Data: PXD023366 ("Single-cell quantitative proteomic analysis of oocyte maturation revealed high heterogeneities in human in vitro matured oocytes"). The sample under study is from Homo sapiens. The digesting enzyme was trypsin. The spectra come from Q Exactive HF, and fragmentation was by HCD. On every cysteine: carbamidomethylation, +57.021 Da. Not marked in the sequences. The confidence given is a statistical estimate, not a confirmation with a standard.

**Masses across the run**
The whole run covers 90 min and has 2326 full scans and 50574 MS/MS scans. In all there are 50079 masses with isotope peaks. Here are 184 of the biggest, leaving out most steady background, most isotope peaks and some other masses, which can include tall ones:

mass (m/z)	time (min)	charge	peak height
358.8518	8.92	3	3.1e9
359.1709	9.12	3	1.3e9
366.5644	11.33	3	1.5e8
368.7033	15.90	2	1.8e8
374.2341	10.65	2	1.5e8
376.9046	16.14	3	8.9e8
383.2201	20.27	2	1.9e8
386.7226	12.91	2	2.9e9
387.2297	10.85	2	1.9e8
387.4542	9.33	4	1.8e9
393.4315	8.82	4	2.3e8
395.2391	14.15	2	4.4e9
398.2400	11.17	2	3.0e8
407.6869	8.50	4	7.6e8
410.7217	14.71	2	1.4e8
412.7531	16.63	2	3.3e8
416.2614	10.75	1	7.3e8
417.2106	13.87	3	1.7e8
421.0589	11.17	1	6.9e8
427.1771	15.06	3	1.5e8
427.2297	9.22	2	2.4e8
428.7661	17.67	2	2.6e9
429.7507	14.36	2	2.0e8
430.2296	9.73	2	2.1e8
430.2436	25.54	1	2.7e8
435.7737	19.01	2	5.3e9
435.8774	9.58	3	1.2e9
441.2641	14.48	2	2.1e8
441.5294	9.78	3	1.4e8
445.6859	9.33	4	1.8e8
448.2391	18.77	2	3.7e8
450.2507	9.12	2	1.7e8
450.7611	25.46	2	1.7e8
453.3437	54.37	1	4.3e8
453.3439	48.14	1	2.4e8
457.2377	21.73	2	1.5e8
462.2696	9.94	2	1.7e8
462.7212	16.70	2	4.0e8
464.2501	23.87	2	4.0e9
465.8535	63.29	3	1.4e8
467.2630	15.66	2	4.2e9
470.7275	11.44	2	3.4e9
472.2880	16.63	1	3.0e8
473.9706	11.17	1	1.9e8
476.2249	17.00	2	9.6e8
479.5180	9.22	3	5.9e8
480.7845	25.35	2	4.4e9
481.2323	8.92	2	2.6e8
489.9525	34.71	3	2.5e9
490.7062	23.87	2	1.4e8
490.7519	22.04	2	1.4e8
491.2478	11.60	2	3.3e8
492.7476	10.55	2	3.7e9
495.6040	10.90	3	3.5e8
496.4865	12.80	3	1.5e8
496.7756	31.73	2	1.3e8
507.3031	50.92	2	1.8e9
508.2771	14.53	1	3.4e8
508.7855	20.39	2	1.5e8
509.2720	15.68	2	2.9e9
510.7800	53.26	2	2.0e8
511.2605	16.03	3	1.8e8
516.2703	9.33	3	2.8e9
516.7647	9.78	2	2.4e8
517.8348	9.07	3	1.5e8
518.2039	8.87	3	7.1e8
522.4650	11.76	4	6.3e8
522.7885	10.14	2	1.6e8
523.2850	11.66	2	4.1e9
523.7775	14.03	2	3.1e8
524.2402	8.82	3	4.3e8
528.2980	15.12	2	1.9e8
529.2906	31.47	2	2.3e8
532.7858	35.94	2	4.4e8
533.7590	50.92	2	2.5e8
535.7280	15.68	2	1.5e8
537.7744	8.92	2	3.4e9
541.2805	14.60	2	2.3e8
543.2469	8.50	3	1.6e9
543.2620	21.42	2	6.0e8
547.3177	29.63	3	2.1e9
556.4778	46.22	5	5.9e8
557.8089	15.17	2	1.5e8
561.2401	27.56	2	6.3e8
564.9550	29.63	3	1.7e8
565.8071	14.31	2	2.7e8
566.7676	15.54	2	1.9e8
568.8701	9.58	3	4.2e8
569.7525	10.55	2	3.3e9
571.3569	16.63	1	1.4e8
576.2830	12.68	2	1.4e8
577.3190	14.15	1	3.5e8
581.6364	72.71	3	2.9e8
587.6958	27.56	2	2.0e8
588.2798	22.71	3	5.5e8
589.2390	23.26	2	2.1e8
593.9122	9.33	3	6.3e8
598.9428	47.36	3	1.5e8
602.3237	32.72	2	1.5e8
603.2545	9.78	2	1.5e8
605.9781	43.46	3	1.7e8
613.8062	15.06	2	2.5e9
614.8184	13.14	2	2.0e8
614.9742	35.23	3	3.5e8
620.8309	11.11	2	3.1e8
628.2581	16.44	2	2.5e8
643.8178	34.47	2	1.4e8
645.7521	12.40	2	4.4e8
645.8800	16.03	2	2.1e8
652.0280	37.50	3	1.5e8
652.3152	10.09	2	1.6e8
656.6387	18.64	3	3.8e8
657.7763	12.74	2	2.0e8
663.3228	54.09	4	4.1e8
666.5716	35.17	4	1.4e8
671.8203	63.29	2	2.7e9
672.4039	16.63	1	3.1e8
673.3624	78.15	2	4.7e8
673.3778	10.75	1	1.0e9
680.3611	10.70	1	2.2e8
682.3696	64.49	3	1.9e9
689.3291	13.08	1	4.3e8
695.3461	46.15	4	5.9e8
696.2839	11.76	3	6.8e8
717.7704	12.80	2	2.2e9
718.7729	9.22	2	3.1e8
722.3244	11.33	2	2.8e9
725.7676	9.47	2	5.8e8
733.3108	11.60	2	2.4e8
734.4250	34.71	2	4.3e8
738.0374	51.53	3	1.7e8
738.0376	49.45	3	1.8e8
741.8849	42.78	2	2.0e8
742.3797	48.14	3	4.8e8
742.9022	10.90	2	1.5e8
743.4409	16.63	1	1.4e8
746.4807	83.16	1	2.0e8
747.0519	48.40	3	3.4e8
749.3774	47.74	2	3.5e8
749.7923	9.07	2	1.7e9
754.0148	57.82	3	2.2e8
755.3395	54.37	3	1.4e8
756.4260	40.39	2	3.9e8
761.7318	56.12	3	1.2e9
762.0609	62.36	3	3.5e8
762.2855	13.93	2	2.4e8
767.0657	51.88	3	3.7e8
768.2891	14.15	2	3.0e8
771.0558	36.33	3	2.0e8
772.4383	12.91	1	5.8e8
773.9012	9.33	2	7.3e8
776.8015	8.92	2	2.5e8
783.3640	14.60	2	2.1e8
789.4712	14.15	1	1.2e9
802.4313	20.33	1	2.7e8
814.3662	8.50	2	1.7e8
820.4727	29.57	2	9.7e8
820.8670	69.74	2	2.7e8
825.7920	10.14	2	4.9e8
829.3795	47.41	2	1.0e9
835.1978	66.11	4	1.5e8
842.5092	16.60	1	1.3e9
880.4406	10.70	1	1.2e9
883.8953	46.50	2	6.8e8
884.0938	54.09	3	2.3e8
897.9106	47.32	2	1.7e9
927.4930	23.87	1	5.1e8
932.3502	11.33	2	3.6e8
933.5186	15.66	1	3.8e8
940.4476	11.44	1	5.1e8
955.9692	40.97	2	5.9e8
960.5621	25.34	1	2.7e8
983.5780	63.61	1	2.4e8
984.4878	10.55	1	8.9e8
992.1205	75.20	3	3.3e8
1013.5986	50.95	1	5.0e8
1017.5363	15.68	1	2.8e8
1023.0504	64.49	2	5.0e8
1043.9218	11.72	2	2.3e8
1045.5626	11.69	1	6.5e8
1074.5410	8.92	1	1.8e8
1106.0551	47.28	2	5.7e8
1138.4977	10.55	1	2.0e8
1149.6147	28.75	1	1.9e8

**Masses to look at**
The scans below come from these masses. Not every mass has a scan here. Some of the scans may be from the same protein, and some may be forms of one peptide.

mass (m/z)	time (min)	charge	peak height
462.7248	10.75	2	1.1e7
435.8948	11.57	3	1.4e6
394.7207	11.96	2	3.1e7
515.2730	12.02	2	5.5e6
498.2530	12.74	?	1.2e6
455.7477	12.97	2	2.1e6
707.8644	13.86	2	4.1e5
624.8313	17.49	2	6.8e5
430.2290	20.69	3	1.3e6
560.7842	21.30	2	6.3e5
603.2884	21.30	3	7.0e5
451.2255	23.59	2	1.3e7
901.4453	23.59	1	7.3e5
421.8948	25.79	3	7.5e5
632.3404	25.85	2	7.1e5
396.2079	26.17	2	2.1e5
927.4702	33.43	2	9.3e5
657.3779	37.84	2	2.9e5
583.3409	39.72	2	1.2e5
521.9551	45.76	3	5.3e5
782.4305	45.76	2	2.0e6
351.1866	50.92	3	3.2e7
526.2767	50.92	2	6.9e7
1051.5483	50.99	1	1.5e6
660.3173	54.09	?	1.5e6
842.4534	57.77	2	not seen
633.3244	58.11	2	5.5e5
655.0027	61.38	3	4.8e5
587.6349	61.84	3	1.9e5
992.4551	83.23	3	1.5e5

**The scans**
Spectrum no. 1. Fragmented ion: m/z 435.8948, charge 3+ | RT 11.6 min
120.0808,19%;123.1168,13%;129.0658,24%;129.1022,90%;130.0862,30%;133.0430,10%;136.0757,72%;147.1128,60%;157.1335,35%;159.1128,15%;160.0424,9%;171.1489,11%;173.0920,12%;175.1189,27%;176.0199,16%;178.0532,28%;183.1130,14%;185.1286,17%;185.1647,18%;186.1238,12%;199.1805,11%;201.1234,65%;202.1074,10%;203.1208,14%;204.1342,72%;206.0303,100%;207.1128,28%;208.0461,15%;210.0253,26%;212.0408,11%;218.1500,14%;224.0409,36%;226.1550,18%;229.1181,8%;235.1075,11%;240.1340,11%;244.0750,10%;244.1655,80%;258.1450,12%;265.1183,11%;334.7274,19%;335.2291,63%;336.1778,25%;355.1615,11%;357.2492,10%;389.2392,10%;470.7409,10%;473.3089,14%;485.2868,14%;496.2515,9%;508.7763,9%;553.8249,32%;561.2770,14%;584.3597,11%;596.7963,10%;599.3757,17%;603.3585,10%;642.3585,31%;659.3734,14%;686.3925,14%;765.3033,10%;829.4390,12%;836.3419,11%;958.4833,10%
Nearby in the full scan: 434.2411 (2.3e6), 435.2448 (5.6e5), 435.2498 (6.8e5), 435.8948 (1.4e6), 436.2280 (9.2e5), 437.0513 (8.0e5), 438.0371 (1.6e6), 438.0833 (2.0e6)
Fragment matches:
147.11 y1 +K
244.17 y2 +P
357.25 y3 +I
829.44 y7
958.48 y8 +E
561.28 y9++ +Y
596.80 y10++ +A
185.13 b2 +LA
129.10 y1-H2O
130.09 y1-NH3
226.16 y2-H2O
470.74 y8-H2O++
157.13 a2
136.08 immonium Y
Leading candidate: LAYEDKNDIPK (0.99)

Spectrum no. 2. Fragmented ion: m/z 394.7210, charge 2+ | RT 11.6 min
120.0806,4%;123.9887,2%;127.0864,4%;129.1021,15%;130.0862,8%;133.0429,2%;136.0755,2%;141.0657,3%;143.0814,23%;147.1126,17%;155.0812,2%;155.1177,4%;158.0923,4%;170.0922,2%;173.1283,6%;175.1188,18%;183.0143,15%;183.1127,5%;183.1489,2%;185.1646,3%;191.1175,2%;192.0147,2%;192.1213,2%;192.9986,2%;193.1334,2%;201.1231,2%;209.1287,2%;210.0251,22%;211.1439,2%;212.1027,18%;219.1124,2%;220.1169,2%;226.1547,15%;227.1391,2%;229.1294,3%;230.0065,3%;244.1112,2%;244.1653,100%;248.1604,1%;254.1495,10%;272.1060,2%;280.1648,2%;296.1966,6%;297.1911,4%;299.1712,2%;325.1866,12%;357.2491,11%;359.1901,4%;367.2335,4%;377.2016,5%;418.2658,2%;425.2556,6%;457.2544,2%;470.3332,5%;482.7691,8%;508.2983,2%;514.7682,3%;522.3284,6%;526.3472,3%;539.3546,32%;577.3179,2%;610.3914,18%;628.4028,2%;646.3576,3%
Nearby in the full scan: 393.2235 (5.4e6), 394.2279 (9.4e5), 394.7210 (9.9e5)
Fragment matches: none made
Leading candidate: unidentified

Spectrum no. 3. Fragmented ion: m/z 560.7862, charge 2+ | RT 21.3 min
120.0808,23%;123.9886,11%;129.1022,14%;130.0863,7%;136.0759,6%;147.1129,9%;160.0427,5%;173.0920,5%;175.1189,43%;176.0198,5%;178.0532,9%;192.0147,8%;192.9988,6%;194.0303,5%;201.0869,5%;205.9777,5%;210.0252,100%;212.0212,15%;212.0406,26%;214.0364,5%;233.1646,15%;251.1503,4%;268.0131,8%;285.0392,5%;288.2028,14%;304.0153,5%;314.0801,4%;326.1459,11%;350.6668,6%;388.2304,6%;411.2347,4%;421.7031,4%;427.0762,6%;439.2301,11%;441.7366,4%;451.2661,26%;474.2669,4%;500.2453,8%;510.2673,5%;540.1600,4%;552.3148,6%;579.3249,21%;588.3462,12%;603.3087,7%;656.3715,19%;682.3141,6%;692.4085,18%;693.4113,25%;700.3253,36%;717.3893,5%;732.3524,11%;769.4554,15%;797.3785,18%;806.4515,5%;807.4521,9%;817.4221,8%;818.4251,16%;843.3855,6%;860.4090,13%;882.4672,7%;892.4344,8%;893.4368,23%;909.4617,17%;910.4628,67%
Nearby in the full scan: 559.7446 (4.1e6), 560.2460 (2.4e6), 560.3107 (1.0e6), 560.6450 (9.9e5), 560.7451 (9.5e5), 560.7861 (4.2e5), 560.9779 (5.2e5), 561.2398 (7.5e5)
Fragment matches:
175.12 y1 +R
474.27 y4 +AID
603.31 y5 +E
732.35 y6 +E
860.41 y7 +Q
843.39 y7-NH3
421.70 y7-H2O++
500.25 b4-H2O
700.33 b6-H2O
233.16 a2
120.08 immonium F
Leading candidate: FLQEEAIDR (0.99)

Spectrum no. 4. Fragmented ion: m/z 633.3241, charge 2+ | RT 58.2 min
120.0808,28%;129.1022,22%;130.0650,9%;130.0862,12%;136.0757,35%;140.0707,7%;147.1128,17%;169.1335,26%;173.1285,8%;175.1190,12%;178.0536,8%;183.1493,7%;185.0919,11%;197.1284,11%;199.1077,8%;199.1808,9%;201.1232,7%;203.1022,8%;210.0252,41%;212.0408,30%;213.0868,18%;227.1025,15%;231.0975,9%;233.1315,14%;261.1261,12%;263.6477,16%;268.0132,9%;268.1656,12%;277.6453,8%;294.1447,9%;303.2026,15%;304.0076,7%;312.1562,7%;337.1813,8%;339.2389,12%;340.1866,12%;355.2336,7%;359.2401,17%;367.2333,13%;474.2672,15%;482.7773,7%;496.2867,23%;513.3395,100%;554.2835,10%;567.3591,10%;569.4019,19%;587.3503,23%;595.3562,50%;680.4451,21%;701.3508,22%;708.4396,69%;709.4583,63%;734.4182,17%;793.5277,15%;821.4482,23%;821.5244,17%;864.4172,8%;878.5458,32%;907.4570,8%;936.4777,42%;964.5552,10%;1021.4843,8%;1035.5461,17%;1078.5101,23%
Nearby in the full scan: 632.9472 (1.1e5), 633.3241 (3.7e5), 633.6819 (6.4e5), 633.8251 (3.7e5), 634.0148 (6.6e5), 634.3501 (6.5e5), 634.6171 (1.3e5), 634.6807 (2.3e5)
Fragment matches:
175.12 y1 +R
359.24 y3 +LA
474.27 y4 +D
587.35 y5 +L
734.42 y6 +F
821.45 y7 +S
936.48 y8 +D
1035.55 y9 +V
231.10 b2 +ET
213.09 b2-H2O
312.16 b3-H2O
203.10 a2
120.08 immonium F
Leading candidate: ETVDSFLDLAR (0.99)

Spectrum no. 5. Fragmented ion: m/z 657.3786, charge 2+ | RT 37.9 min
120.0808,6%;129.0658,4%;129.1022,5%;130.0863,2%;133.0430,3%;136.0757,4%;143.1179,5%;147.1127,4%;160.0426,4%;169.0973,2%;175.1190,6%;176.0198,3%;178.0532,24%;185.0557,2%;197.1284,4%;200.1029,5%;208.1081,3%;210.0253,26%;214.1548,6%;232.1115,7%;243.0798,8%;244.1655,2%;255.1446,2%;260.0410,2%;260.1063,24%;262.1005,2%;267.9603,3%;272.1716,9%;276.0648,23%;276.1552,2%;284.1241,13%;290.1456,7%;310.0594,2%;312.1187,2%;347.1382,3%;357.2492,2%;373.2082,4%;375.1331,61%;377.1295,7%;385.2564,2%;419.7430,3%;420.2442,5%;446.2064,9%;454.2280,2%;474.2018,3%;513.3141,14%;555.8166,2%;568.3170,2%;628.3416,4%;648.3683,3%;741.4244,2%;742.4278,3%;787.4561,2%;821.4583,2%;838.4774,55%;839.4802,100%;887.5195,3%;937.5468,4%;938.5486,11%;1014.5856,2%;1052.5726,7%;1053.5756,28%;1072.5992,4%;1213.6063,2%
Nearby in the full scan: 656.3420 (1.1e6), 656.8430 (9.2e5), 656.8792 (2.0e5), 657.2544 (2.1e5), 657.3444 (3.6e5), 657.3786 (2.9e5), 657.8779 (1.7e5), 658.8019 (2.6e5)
Fragment matches:
147.11 y1 +K
276.16 y2 +E
887.52 y8
1072.60 y10 +GQ
129.10 y1-H2O
130.09 y1-NH3
214.15 a2
648.37 p-H2O++
Leading candidate: QIGQSALNIIEK (0.70); else GAAVNLTLVTPEK with an M+1 precursor (0.10)
Different peptides fit this precursor.
Probable second peptide in the scan: VCDVPLDQLPR [z=2] - y1 175.12, b2 260.11, y2 272.17, b3 375.13, y3 385.26, b4 474.20, y4 513.31, y5 628.34, y6 741.42, y7 838.48, y8 937.55, y9 1052.57

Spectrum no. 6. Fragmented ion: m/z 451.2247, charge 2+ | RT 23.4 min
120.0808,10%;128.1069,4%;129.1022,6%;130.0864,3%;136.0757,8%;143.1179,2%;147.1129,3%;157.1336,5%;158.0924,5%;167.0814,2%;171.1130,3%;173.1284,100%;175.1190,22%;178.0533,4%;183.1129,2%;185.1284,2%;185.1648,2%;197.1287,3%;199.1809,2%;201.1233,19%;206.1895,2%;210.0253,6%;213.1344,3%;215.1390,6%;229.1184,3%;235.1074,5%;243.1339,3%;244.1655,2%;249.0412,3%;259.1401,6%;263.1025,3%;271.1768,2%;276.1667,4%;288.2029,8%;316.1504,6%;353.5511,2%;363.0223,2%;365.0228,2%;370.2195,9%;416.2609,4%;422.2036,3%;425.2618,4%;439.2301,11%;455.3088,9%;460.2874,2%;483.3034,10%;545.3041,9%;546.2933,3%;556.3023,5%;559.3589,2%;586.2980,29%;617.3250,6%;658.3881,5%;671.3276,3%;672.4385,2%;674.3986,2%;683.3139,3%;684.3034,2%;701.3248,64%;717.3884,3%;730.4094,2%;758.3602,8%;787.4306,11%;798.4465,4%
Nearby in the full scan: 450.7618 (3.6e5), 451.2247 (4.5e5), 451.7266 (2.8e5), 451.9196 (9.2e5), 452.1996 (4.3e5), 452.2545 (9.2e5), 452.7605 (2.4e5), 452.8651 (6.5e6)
Fragment matches:
175.12 y1 +R
276.17 y2 +T
439.23 y3 +Y
586.30 y4 +F
701.32 y5 +D
201.12 b2 +SL
316.15 b3 +D
158.09 y1-NH3
259.14 y2-NH3
422.20 y3-NH3
683.31 y5-H2O
684.30 y5-NH3
183.11 b2-H2O
173.13 a2
229.12 int(LD)
235.11 int(DF-CO)
263.10 int(DF)
120.08 immonium F
136.08 immonium Y
Leading candidate: SLDFYTR (0.99)
Probable second peptide in the scan: RVNILSDMHLR [z=3] - y2 288.20, b3 370.22, y3 425.26, b4 483.30, y4 556.30, y5 671.33, y6 758.36, b7 798.45

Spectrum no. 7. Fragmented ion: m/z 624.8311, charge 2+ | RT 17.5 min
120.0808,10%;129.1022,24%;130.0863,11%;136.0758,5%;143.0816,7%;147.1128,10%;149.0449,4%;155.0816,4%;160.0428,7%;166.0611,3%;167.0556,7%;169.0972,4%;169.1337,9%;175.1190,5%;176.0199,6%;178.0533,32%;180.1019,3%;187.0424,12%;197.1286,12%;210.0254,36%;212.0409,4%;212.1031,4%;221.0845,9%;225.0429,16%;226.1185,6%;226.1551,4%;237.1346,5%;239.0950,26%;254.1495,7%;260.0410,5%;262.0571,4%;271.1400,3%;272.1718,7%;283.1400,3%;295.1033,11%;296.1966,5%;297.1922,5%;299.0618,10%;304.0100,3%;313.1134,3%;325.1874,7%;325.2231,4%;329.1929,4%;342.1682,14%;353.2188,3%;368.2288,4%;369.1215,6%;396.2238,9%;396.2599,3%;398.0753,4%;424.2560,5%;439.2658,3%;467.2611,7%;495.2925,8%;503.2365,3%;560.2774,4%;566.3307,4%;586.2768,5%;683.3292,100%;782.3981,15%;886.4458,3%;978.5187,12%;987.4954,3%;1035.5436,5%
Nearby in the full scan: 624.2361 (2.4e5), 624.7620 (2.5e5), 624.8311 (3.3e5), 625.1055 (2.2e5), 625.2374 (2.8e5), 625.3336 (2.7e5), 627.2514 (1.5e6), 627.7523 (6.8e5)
Fragment matches:
175.12 y1 +R
329.19 y3 +PG
586.28 y5 +PC
683.33 y6 +P
342.17 y6++
782.40 y7 +V
978.52 y9 +PV
1035.54 y10 +G
143.08 b2 +AA
271.14 b4 +AG
467.26 b6 +PV
566.33 b7 +V
439.27 a6
226.12 int(AGP)
254.15 int(GPV)
296.20 int(PVV)
325.19 int(AGPV)
353.22 int(GPVV)
Leading candidate: AAAGPVVPPCPGR (0.99)

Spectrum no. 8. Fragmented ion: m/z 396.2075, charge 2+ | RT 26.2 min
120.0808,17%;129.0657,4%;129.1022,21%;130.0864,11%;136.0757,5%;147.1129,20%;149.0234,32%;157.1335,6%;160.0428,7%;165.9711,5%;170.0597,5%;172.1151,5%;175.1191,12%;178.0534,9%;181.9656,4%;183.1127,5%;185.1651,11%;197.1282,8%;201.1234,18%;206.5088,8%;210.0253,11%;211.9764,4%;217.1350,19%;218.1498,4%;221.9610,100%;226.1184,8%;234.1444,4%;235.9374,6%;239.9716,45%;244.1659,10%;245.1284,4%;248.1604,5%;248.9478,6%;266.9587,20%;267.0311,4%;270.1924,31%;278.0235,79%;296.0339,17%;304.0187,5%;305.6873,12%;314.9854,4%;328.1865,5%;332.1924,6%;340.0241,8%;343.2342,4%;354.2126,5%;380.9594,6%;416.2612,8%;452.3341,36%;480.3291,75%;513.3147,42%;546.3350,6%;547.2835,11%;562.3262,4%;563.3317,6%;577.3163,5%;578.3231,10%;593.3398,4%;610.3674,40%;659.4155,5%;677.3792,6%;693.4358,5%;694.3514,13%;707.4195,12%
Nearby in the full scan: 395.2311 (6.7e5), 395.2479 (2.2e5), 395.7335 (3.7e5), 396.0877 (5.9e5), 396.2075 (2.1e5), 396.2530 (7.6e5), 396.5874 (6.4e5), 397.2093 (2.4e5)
Fragment matches: none made
Leading candidate: no reliable match
Some peaks fit a peptide that may have been co-isolated: RLPLPPPQIR [z=3] - y1 175.12, b2 270.19, y3 416.26, b4 480.33, y4 513.31, y5 610.37, y6 707.42

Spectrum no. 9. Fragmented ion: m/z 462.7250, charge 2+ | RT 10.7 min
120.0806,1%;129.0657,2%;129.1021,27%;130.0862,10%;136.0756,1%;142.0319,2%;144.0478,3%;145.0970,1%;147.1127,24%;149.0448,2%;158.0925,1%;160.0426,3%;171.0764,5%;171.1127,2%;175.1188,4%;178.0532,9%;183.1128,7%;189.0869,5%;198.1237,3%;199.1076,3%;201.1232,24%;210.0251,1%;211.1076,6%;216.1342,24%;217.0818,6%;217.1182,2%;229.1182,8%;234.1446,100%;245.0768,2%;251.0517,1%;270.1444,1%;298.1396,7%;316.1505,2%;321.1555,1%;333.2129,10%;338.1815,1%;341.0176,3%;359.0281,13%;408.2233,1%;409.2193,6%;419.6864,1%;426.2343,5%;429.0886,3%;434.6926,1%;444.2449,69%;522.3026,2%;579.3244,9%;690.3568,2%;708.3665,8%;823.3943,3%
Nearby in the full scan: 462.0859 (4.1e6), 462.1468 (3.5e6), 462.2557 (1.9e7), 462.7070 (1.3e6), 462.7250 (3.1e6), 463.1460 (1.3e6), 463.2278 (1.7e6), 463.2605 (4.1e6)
Fragment matches:
175.12 y1 +R
338.18 y2 +Y
409.22 y3 +A
522.30 y4 +I
579.32 y5 +G
708.37 y6 +E
823.39 y7 +D
217.08 b2 +TD
158.09 y1-NH3
321.16 y2-NH3
690.36 y6-H2O
189.09 a2
136.08 immonium Y
Leading candidate: TDEGIAYR (0.90)

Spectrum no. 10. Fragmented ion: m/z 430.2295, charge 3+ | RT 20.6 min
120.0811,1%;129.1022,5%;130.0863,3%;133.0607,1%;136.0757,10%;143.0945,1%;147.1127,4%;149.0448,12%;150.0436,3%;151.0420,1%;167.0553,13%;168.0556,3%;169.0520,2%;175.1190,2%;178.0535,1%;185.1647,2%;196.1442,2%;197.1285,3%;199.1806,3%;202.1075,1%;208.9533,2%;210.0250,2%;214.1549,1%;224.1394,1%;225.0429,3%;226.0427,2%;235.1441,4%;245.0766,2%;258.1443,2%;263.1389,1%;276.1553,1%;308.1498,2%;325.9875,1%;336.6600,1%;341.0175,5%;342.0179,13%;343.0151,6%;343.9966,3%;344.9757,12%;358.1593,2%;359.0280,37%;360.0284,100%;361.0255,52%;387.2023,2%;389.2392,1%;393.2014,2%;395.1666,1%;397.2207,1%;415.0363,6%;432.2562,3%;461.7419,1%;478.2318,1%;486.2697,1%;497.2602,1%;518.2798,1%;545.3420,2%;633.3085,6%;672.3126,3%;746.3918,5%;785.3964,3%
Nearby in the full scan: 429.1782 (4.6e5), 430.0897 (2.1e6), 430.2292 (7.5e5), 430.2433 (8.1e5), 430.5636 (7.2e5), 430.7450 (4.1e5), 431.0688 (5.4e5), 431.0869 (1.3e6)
Fragment matches:
147.11 y1 +K
478.23 y4 +EAM
308.15 y5++ +H
672.31 y6 +G
336.66 y6++
785.40 y7 +L
393.20 y7++
129.10 y1-H2O
130.09 y1-NH3
224.14 b2-H2O
387.20 b3-H2O
486.27 b4-H2O
397.22 b7-H2O++
461.74 b8-H2O++
497.26 b9-H2O++
214.15 a2
136.08 immonium Y
Leading candidate: QLYVLGHEAMK (0.90)

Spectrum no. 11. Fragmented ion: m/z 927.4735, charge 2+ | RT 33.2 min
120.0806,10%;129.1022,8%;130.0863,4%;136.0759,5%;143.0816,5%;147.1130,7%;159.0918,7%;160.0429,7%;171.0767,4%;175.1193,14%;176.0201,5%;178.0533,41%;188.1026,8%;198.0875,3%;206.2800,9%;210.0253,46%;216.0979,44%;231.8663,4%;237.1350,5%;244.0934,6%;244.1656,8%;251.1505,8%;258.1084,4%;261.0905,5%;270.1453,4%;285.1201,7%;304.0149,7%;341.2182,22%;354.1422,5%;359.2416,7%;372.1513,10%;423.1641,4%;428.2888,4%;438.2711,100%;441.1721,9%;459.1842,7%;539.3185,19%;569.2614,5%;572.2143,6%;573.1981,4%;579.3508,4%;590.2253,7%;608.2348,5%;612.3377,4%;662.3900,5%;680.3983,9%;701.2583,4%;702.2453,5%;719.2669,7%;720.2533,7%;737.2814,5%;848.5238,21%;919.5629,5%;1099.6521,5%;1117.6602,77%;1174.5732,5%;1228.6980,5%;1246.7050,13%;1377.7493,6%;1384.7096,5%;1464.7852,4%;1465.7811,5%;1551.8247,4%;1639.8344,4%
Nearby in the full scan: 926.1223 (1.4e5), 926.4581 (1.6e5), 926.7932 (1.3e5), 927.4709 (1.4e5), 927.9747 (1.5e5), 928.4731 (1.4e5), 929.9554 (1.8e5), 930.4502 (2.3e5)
Fragment matches:
147.11 y1 +K
244.17 y2 +P
341.22 y3 +P
438.27 y4 +P
539.32 y5 +T
848.52 y8 +PLV
919.56 y9 +A
1117.66 y11 +PT
1246.71 y12 +E
1377.75 y13 +M
1464.79 y14 +S
216.10 b2 +NT
608.23 b6
737.28 b7 +E
129.10 y1-H2O
130.09 y1-NH3
1099.65 y11-H2O
1228.70 y12-H2O
198.09 b2-H2O
285.12 b3-H2O
372.15 b4-H2O
459.18 b5-H2O
590.23 b6-H2O
719.27 b7-H2O
720.25 b7-NH3
188.10 a2
261.09 int(ME)
270.15 int(PTA)
579.35 int(PTAPLV)
1465.78 y14 13C
Leading candidate: NTSSSMEPTAPLVTPPPK (0.99)

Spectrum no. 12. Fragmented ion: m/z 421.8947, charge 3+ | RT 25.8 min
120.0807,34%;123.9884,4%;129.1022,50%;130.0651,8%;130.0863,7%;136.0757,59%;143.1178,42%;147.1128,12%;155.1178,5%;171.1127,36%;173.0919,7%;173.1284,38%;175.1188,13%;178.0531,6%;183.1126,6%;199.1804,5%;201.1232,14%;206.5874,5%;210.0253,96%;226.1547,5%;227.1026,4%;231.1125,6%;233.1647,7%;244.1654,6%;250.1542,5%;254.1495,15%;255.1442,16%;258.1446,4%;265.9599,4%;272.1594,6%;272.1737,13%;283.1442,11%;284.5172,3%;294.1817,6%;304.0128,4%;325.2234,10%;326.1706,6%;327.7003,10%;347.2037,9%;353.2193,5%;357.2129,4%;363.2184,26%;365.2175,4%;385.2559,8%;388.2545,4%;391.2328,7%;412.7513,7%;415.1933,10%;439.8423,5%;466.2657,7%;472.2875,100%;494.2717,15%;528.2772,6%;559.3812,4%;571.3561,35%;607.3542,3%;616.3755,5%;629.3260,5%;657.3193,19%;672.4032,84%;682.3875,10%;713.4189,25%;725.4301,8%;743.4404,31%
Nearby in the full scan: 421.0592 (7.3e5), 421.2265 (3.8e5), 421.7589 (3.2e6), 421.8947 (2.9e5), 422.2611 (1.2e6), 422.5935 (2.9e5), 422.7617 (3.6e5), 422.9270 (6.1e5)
Fragment matches:
175.12 y1 +R
347.20 y3 +TA
494.27 y4 +F
607.35 y5 +I
415.19 b3 +REE
528.28 b4 +L
657.32 b5 +E
629.33 a5
120.08 immonium F
Leading candidate: REELEIFTAR (0.90)
Probable second peptide in the scan: VATVSLPR [z=2] - b2 171.11, b3 272.16, y2 272.17, y3 385.26, y4 472.29, y5 571.36, y6 672.40, y7 743.44

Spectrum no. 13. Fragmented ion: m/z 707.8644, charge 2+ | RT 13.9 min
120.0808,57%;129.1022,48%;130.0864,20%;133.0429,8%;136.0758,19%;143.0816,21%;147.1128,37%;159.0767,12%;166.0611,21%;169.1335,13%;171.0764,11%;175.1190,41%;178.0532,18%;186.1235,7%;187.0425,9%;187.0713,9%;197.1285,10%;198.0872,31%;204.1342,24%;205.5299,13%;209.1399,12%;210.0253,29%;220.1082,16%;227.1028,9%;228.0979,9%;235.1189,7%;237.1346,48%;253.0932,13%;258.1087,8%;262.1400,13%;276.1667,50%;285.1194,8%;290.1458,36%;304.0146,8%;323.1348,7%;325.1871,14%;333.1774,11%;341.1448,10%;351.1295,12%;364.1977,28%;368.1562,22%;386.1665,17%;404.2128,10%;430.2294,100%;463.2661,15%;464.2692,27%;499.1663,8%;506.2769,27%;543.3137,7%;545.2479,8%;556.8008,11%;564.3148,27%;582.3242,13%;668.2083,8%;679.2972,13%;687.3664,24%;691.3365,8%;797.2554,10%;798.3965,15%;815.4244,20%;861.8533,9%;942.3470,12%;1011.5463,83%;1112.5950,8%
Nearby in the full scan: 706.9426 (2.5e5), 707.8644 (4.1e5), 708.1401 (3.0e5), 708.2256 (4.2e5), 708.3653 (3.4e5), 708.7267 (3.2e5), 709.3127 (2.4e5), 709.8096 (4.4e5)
Fragment matches:
147.11 y1 +K
204.13 y2 +G
333.18 y3 +E
430.23 y4 +P
543.31 y5 +I
687.37 y7 +GS
815.42 y8 +Q
1011.55 y10 +PV
506.28 y10++
1112.60 y11 +T
556.80 y11++
129.10 y1-H2O
130.09 y1-NH3
186.12 y2-H2O
798.40 y8-NH3
198.09 b3-H2O
285.12 b4-H2O
386.17 b5-H2O
325.19 int(PVQ)
582.32 int(PVQGSI)
Leading candidate: GSASTPVQGSIPEGK (0.99)

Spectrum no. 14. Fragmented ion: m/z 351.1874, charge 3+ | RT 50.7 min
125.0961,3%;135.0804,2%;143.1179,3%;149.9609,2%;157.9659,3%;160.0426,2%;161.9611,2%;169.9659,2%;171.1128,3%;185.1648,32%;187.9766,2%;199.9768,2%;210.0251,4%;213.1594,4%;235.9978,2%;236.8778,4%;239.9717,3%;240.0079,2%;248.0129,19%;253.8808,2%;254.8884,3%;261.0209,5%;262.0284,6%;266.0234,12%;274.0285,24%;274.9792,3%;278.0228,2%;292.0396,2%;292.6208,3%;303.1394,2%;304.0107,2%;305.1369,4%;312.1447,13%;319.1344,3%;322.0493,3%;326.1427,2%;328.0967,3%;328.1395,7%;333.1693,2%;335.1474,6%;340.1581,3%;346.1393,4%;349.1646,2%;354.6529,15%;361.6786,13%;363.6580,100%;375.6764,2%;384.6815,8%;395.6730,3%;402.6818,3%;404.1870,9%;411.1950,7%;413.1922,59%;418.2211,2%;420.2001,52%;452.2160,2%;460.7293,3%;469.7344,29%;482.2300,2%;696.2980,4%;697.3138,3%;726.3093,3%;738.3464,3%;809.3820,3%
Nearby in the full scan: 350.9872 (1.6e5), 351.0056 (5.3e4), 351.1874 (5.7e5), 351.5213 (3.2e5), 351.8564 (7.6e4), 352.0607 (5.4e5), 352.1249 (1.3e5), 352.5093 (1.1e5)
Fragment matches:
292.62 y4++
697.31 y5 +I
349.16 y5++
413.19 y6++ +Q
469.73 y7++ +L
340.16 y5-H2O++
404.19 y6-H2O++
460.73 y7-H2O++
Leading candidate: LLQIIDKR with an iron(III) ion in place of three protons (+52.911 Da) (unlocalised) (0.85)

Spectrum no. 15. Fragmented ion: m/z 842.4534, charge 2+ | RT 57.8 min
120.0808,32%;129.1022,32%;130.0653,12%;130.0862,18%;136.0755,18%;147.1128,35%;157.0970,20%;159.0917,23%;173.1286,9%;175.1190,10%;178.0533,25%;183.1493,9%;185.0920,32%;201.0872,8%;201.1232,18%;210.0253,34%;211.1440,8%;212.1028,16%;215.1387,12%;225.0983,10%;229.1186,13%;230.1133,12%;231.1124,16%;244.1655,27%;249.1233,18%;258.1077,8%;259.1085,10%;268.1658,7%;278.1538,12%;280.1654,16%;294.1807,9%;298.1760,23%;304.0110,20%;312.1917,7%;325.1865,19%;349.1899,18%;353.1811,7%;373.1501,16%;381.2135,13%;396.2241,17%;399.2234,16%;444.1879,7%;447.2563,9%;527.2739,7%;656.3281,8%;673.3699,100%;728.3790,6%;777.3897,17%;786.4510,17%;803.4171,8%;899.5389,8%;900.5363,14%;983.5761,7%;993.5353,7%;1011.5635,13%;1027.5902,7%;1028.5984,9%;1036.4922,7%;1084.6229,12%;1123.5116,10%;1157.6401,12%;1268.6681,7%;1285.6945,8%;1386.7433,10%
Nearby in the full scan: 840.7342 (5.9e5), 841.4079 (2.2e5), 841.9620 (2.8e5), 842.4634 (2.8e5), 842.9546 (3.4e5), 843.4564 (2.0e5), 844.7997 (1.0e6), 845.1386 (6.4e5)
Fragment matches:
147.11 y1 +K
278.15 y2 +M
349.19 y3 +A
673.37 y6 +PNL
786.45 y7 +I
899.54 y8 +L
1285.69 y11 +QEQ[Deamidated]
1386.74 y12 +T
185.09 b2 +SP
298.18 b3 +L
399.22 b4 +T
527.27 b5 +Q
656.33 b6 +E
129.10 y1-H2O
130.09 y1-NH3
1011.56 y9-NH3
1268.67 y11-NH3
280.17 b3-H2O
381.21 b4-H2O
993.54 b9-H2O
157.10 a2
183.15 int(PL-CO)
211.14 int(PL)
212.10 int(PN)
215.14 int(LT)
230.11 int(TQ)
258.11 int(QE)
294.18 int(PLT-H2O)
312.19 int(PLT)
325.19 int(IPN)
396.22 int(PNLA)
Leading candidate: SPLTQEQ[Deamidated]LIPNLAMK (0.95)

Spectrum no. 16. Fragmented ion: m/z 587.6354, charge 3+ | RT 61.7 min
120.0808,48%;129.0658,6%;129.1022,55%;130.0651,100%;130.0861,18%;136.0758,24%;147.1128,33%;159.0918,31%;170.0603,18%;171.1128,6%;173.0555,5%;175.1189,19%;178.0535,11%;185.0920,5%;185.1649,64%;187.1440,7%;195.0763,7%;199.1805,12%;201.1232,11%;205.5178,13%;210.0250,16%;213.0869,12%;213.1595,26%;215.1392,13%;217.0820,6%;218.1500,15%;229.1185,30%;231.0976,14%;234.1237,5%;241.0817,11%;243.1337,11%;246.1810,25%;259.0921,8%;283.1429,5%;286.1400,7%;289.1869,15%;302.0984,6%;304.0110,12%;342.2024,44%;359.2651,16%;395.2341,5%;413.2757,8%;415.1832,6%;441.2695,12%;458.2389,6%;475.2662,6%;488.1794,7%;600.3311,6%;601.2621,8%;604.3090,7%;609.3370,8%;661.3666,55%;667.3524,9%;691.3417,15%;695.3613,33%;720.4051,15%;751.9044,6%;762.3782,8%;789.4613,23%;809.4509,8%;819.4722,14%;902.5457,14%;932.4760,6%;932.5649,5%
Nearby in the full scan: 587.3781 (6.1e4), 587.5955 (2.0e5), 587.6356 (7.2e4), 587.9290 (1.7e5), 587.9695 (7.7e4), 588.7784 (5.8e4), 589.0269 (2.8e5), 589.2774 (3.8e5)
Fragment matches:
175.12 y1 +R
661.37 y5
789.46 y6 +K
395.23 y6++
902.55 y7 +L
609.34 y9++ +EW
695.36 y11++ +GD
751.90 y12++ +L
259.09 b2 +EE
600.33 y9-H2O++
241.08 b2-H2O
231.10 a2
286.14 int(LGD)
302.10 int(GDE)
415.18 int(ELGD)
488.18 int(GDEW)
120.08 immonium F
159.09 immonium W
Leading candidate: EELGDEWLKPELFR (0.99)

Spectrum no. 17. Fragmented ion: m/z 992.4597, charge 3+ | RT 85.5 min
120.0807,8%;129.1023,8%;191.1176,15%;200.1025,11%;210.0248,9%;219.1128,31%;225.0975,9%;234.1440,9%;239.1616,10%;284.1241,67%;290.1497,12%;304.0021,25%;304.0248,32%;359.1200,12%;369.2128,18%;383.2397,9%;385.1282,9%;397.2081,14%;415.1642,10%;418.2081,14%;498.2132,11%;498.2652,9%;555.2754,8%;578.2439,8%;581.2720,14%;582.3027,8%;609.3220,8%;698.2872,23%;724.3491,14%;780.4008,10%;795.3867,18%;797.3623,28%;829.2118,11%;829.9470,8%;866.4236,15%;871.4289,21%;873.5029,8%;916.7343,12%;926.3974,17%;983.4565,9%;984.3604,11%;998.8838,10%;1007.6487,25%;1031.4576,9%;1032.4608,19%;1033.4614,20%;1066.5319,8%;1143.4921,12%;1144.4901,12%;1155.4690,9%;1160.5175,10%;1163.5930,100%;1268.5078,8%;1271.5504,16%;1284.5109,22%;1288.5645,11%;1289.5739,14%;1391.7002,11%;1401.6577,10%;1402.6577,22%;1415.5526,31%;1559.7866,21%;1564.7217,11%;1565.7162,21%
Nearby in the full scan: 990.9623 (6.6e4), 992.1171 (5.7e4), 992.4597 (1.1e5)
Fragment matches: none made
Leading candidate: no reliable match

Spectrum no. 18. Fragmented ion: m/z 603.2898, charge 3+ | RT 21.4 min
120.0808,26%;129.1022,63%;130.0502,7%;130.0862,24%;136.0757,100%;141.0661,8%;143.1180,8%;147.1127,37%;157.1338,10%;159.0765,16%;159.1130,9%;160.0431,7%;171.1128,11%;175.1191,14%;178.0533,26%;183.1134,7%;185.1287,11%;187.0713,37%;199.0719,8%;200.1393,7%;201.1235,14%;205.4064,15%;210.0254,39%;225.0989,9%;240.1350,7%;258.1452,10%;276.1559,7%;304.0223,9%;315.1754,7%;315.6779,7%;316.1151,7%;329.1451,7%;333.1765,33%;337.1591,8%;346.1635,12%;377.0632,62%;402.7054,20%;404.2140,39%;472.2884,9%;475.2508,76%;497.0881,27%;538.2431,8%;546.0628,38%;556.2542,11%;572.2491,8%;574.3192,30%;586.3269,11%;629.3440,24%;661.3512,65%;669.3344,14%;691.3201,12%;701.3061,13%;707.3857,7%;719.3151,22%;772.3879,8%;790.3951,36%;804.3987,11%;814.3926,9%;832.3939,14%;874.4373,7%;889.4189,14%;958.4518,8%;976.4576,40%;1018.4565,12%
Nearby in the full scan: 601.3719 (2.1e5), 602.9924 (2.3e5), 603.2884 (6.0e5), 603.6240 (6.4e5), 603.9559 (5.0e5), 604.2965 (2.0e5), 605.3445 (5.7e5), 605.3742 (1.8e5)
Fragment matches:
147.11 y1 +K
276.16 y2 +E
333.18 y3 +G
404.21 y4 +A
475.25 y5 +A
574.32 y6 +V
661.35 y7 +S
790.40 y8 +E
976.46 y10 +GE
572.25 b5
719.32 b6 +F
832.39 b7 +I
889.42 b8 +G
1018.46 b9 +E
129.10 y1-H2O
130.09 y1-NH3
258.15 y2-H2O
772.39 y8-H2O
958.45 y10-H2O
701.31 b6-H2O
814.39 b7-H2O
691.32 a6
804.40 a7
143.12 int(IG-CO)
159.08 int(GE-CO)
171.11 int(IG)
187.07 int(GE)
225.10 int(SH)
316.12 int(GEE)
329.15 int(AAGE)
556.25 int(PSHSF)
669.33 int(PSHSFI)
120.08 immonium F
136.08 immonium Y
Leading candidate: YPSHSFIGEESVAAGEK (0.99)

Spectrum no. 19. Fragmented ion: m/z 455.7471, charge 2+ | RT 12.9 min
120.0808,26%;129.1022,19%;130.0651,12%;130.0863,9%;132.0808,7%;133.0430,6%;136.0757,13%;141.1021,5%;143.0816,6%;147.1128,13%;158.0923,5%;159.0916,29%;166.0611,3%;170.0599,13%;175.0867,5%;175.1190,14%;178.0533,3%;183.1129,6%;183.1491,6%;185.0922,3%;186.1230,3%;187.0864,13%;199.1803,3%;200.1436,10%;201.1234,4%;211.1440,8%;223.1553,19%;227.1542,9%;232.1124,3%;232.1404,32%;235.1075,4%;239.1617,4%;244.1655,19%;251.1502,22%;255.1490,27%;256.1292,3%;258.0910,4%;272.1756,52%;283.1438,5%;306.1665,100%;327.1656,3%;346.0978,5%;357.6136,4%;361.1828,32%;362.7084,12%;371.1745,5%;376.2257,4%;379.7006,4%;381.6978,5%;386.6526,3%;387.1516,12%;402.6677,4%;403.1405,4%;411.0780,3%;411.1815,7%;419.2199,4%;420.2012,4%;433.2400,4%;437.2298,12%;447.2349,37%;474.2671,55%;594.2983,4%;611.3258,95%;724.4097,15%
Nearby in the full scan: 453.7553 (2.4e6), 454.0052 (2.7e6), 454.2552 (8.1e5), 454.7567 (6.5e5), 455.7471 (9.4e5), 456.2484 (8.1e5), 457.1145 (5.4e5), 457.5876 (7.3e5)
Fragment matches:
175.12 y1 +R
232.14 y2 +G
361.18 y3 +E
474.27 y4 +I
611.33 y5 +H
306.17 y5++
724.41 y6 +I
362.71 y6++
437.23 b3 +WIH
158.09 y1-NH3
594.30 y5-NH3
419.22 b3-H2O
272.18 a2
447.23 p-NH3++
223.16 int(IH-CO)
251.15 int(IH)
159.09 immonium W
Leading candidate: WIHIEGR (0.99)

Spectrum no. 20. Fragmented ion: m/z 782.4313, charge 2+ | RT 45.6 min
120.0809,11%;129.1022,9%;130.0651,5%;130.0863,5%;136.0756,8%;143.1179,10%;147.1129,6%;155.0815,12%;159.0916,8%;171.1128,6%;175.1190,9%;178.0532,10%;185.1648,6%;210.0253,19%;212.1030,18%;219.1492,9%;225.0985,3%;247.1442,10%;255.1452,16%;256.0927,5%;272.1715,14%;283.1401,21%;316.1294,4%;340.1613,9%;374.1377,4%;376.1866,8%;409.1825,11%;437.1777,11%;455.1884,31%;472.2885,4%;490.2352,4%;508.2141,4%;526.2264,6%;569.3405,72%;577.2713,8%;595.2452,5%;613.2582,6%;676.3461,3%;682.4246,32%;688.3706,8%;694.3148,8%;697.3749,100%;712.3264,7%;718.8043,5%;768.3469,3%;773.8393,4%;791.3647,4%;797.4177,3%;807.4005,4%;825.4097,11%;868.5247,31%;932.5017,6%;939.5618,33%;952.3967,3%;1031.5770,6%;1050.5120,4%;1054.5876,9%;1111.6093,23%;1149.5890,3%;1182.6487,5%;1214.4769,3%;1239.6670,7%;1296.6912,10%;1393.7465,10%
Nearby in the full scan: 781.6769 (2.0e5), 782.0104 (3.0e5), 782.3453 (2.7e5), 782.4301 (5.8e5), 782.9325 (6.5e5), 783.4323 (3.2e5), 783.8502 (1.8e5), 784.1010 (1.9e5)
Fragment matches:
175.12 y1 +R
272.17 y2 +P
472.29 y4 +SL
569.34 y5 +P
682.42 y6 +L
868.52 y8 +SV
939.56 y9 +A
1054.59 y10 +D
1111.61 y11 +G
1182.65 y12 +A
1239.67 y13 +G
1296.69 y14 +G
1393.75 y15 +P
697.37 y15++
171.11 b2 +AV
255.15 y2-NH3
688.37 y15-H2O++
143.12 a2
155.08 int(PG)
212.10 int(PGG)
283.14 int(PGGA)
340.16 int(PGGAG)
455.19 int(PGGAGD)
Leading candidate: AVPGGAGDASVLPSLPR (0.99)
Probable second peptide in the scan: VFEVPEM[Oxidation]SPVTCCDVSSNNR [z=3] - b2 247.14, b3 376.19, y4 490.24, y5 577.27, y7 791.36

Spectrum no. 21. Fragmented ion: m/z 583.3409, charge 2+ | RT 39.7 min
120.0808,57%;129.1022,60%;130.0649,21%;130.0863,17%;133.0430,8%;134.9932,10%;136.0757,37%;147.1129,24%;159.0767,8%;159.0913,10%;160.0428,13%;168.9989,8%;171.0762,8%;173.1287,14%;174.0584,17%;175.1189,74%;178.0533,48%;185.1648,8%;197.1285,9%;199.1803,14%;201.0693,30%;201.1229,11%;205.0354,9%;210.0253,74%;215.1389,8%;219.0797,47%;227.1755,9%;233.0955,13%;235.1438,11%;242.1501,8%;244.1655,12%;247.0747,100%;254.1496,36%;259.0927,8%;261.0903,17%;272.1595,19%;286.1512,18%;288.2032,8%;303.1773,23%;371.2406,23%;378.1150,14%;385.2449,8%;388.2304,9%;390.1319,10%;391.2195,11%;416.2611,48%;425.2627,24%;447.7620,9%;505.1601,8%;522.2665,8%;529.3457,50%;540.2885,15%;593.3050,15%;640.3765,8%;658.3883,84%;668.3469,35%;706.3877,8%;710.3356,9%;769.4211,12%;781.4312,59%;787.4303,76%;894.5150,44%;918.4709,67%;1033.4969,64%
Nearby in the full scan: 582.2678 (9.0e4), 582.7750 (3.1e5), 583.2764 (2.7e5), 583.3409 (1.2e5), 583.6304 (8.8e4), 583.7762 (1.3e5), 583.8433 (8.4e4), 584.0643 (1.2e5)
Fragment matches:
175.12 y1 +R
288.20 y2 +I
425.26 y3 +H
540.29 y4 +D
668.35 y5 +Q
781.43 y6 +L
391.22 y6++
894.52 y7 +L
447.76 y7++
159.08 b2 +AS
272.16 b3 +I
385.24 b4 +L
254.15 b3-H2O
244.17 a3
Leading candidate: ASILLQDHIR (0.99)

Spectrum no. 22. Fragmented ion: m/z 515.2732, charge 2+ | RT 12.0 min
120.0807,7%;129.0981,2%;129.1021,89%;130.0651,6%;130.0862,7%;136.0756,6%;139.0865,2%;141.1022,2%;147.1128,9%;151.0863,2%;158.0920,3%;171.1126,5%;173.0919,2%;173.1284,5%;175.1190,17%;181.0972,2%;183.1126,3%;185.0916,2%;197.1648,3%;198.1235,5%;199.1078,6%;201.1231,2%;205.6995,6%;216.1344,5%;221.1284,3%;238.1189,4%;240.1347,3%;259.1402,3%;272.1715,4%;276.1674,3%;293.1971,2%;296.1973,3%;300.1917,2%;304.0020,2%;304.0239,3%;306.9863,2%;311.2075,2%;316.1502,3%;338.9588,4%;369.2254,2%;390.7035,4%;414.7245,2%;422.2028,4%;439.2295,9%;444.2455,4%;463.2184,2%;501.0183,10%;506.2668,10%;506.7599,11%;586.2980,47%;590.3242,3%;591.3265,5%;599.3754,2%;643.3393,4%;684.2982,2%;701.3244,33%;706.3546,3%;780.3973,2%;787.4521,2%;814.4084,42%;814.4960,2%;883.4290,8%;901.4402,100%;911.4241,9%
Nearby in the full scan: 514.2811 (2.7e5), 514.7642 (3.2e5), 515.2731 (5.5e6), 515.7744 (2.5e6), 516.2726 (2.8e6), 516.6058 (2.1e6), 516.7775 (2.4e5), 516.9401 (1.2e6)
Compared with scan 6, the neutral mass is about 128.10 Da heavier. Recurring here: scan 6's y1, y2, y3, y4 and y5. Shifted by that mass: scan 6's b3 to 444.25 (b4 here).
Fragment matches:
175.12 y1 +R
276.17 y2 +T
439.23 y3 +Y
586.30 y4 +F
701.32 y5 +D
814.41 y6 +L
901.44 y7 +S
216.13 b2 +KS
444.25 b4 +LD
158.09 y1-NH3
259.14 y2-NH3
422.20 y3-NH3
684.30 y5-NH3
883.43 y7-H2O
198.12 b2-H2O
199.11 b2-NH3
311.21 b3-H2O
506.27 p-H2O++
506.76 p-NH3++
173.13 int(SL-CO)
183.11 int(SL-H2O)
201.12 int(SL)
316.15 int(SLD)
463.22 int(SLDF)
120.08 immonium F
136.08 immonium Y
Leading candidate: KSLDFYTR (0.99)

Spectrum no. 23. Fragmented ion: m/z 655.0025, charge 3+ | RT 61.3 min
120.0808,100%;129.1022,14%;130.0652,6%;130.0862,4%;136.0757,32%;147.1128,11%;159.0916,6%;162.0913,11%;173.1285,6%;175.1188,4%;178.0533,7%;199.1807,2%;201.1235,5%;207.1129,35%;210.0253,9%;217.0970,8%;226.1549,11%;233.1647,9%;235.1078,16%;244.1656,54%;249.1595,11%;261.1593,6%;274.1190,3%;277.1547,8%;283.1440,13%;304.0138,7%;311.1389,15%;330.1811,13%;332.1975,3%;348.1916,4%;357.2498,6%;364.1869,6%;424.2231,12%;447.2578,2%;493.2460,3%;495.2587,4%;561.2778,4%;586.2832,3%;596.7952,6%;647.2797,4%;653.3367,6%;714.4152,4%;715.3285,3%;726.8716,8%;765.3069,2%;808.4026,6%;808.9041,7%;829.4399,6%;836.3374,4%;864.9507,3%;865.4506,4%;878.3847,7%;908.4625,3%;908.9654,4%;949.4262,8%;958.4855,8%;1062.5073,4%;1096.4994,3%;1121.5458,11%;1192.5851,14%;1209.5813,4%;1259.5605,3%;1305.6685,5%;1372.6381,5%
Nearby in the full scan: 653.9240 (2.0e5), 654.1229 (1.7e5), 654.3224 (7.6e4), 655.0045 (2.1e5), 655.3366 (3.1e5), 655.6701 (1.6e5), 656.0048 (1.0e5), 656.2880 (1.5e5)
Compared with scan 1, the neutral mass is about 657.32 Da heavier. Shared peaks include that scan's y1, y2, y3, y7, y8, y9++ and y10++.
Fragment matches:
147.11 y1 +K
244.17 y2 +P
357.25 y3 +I
714.42 y6 +KND
829.44 y7 +D
958.49 y8 +E
1121.55 y9 +Y
561.28 y9++
1192.59 y10 +A
596.80 y10++
1305.67 y11 +L
653.34 y11++
726.87 y12++ +F
808.40 y13++ +Y
864.95 y14++ +L
908.46 y15++ +S
235.11 b2 +FS
348.19 b3 +L
129.10 y1-H2O
130.09 y1-NH3
226.15 y2-H2O
217.10 b2-H2O
330.18 b3-H2O
493.25 b4-H2O
207.11 a2
173.13 int(SL-CO)
201.12 int(SL)
233.16 int(FL-CO)
249.16 int(LY-CO)
261.16 int(FL)
277.15 int(LY)
283.14 int(YF-CO)
311.14 int(YF)
332.20 int(FLA)
364.19 int(SLY)
424.22 int(LYF)
495.26 int(YFLA)
120.08 immonium F
136.08 immonium Y
808.90 y13++ 13C
865.45 y14++ 13C
908.97 y15++ 13C
Leading candidate: FSLYFLAYEDKNDIPK (0.99)

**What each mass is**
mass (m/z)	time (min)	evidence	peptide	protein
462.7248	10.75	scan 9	TDEGIAYR	PRDX2
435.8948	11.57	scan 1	LAYEDKNDIPK	GLO1
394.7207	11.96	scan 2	unassigned	-
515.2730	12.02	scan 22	KSLDFYTR	GLO1
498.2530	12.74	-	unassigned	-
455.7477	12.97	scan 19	WIHIEGR	KHK (or a close relative)
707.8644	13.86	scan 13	GSASTPVQGSIPEGK	AGFG2
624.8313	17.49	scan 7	AAAGPVVPPCPGR	AHSG
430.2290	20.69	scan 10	QLYVLGHEAMK	UBA1
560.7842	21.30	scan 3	FLQEEAIDR	SNX12
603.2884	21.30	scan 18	YPSHSFIGEESVAAGEK	IMPA1
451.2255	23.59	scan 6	SLDFYTR	GLO1
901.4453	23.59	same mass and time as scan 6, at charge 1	SLDFYTR	GLO1
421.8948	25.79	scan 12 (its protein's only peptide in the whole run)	REELEIFTAR	GPHA2 (rests on one peptide)
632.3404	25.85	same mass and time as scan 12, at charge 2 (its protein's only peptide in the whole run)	REELEIFTAR	GPHA2 (rests on one peptide)
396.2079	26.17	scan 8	unassigned	-
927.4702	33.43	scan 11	NTSSSMEPTAPLVTPPPK	TDRKH
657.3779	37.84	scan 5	QIGQSALNIIEK (uncertain)	KPNA7, if the peptide is right
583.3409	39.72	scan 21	ASILLQDHIR	ATL3
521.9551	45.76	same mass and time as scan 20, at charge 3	AVPGGAGDASVLPSLPR	RMDN3
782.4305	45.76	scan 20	AVPGGAGDASVLPSLPR	RMDN3
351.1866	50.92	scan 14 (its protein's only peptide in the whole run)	LLQIIDKR with an iron(III) ion in place of three protons (+52.911 Da) (unlocalised)	SLC9C1 (rests on one peptide)
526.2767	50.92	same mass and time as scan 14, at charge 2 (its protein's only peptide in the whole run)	LLQIIDKR plus an iron(III) ion in place of three protons (+52.911 Da), site not determined	SLC9C1 (rests on one peptide)
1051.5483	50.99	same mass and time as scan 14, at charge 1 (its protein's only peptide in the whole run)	LLQIIDKR and an iron(III) ion in place of three protons (+52.911 Da), position not fixed by the fragments	SLC9C1 (rests on one peptide)
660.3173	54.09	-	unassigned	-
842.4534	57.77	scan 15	SPLTQEQ[Deamidated]LIPNLAMK	STUB1
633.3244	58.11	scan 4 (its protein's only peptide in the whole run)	ETVDSFLDLAR	SLC1A4 (rests on one peptide)
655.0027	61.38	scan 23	FSLYFLAYEDKNDIPK	GLO1
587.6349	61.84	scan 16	EELGDEWLKPELFR	DERA
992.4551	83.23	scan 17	unassigned	-

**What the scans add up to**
- Scans 1, 6, 22 and 23: 4 peptides of Lactoylglutathione lyase (GLO1, Q04760). These scans cover residues 44-51 and 68-83 of its 184 residues.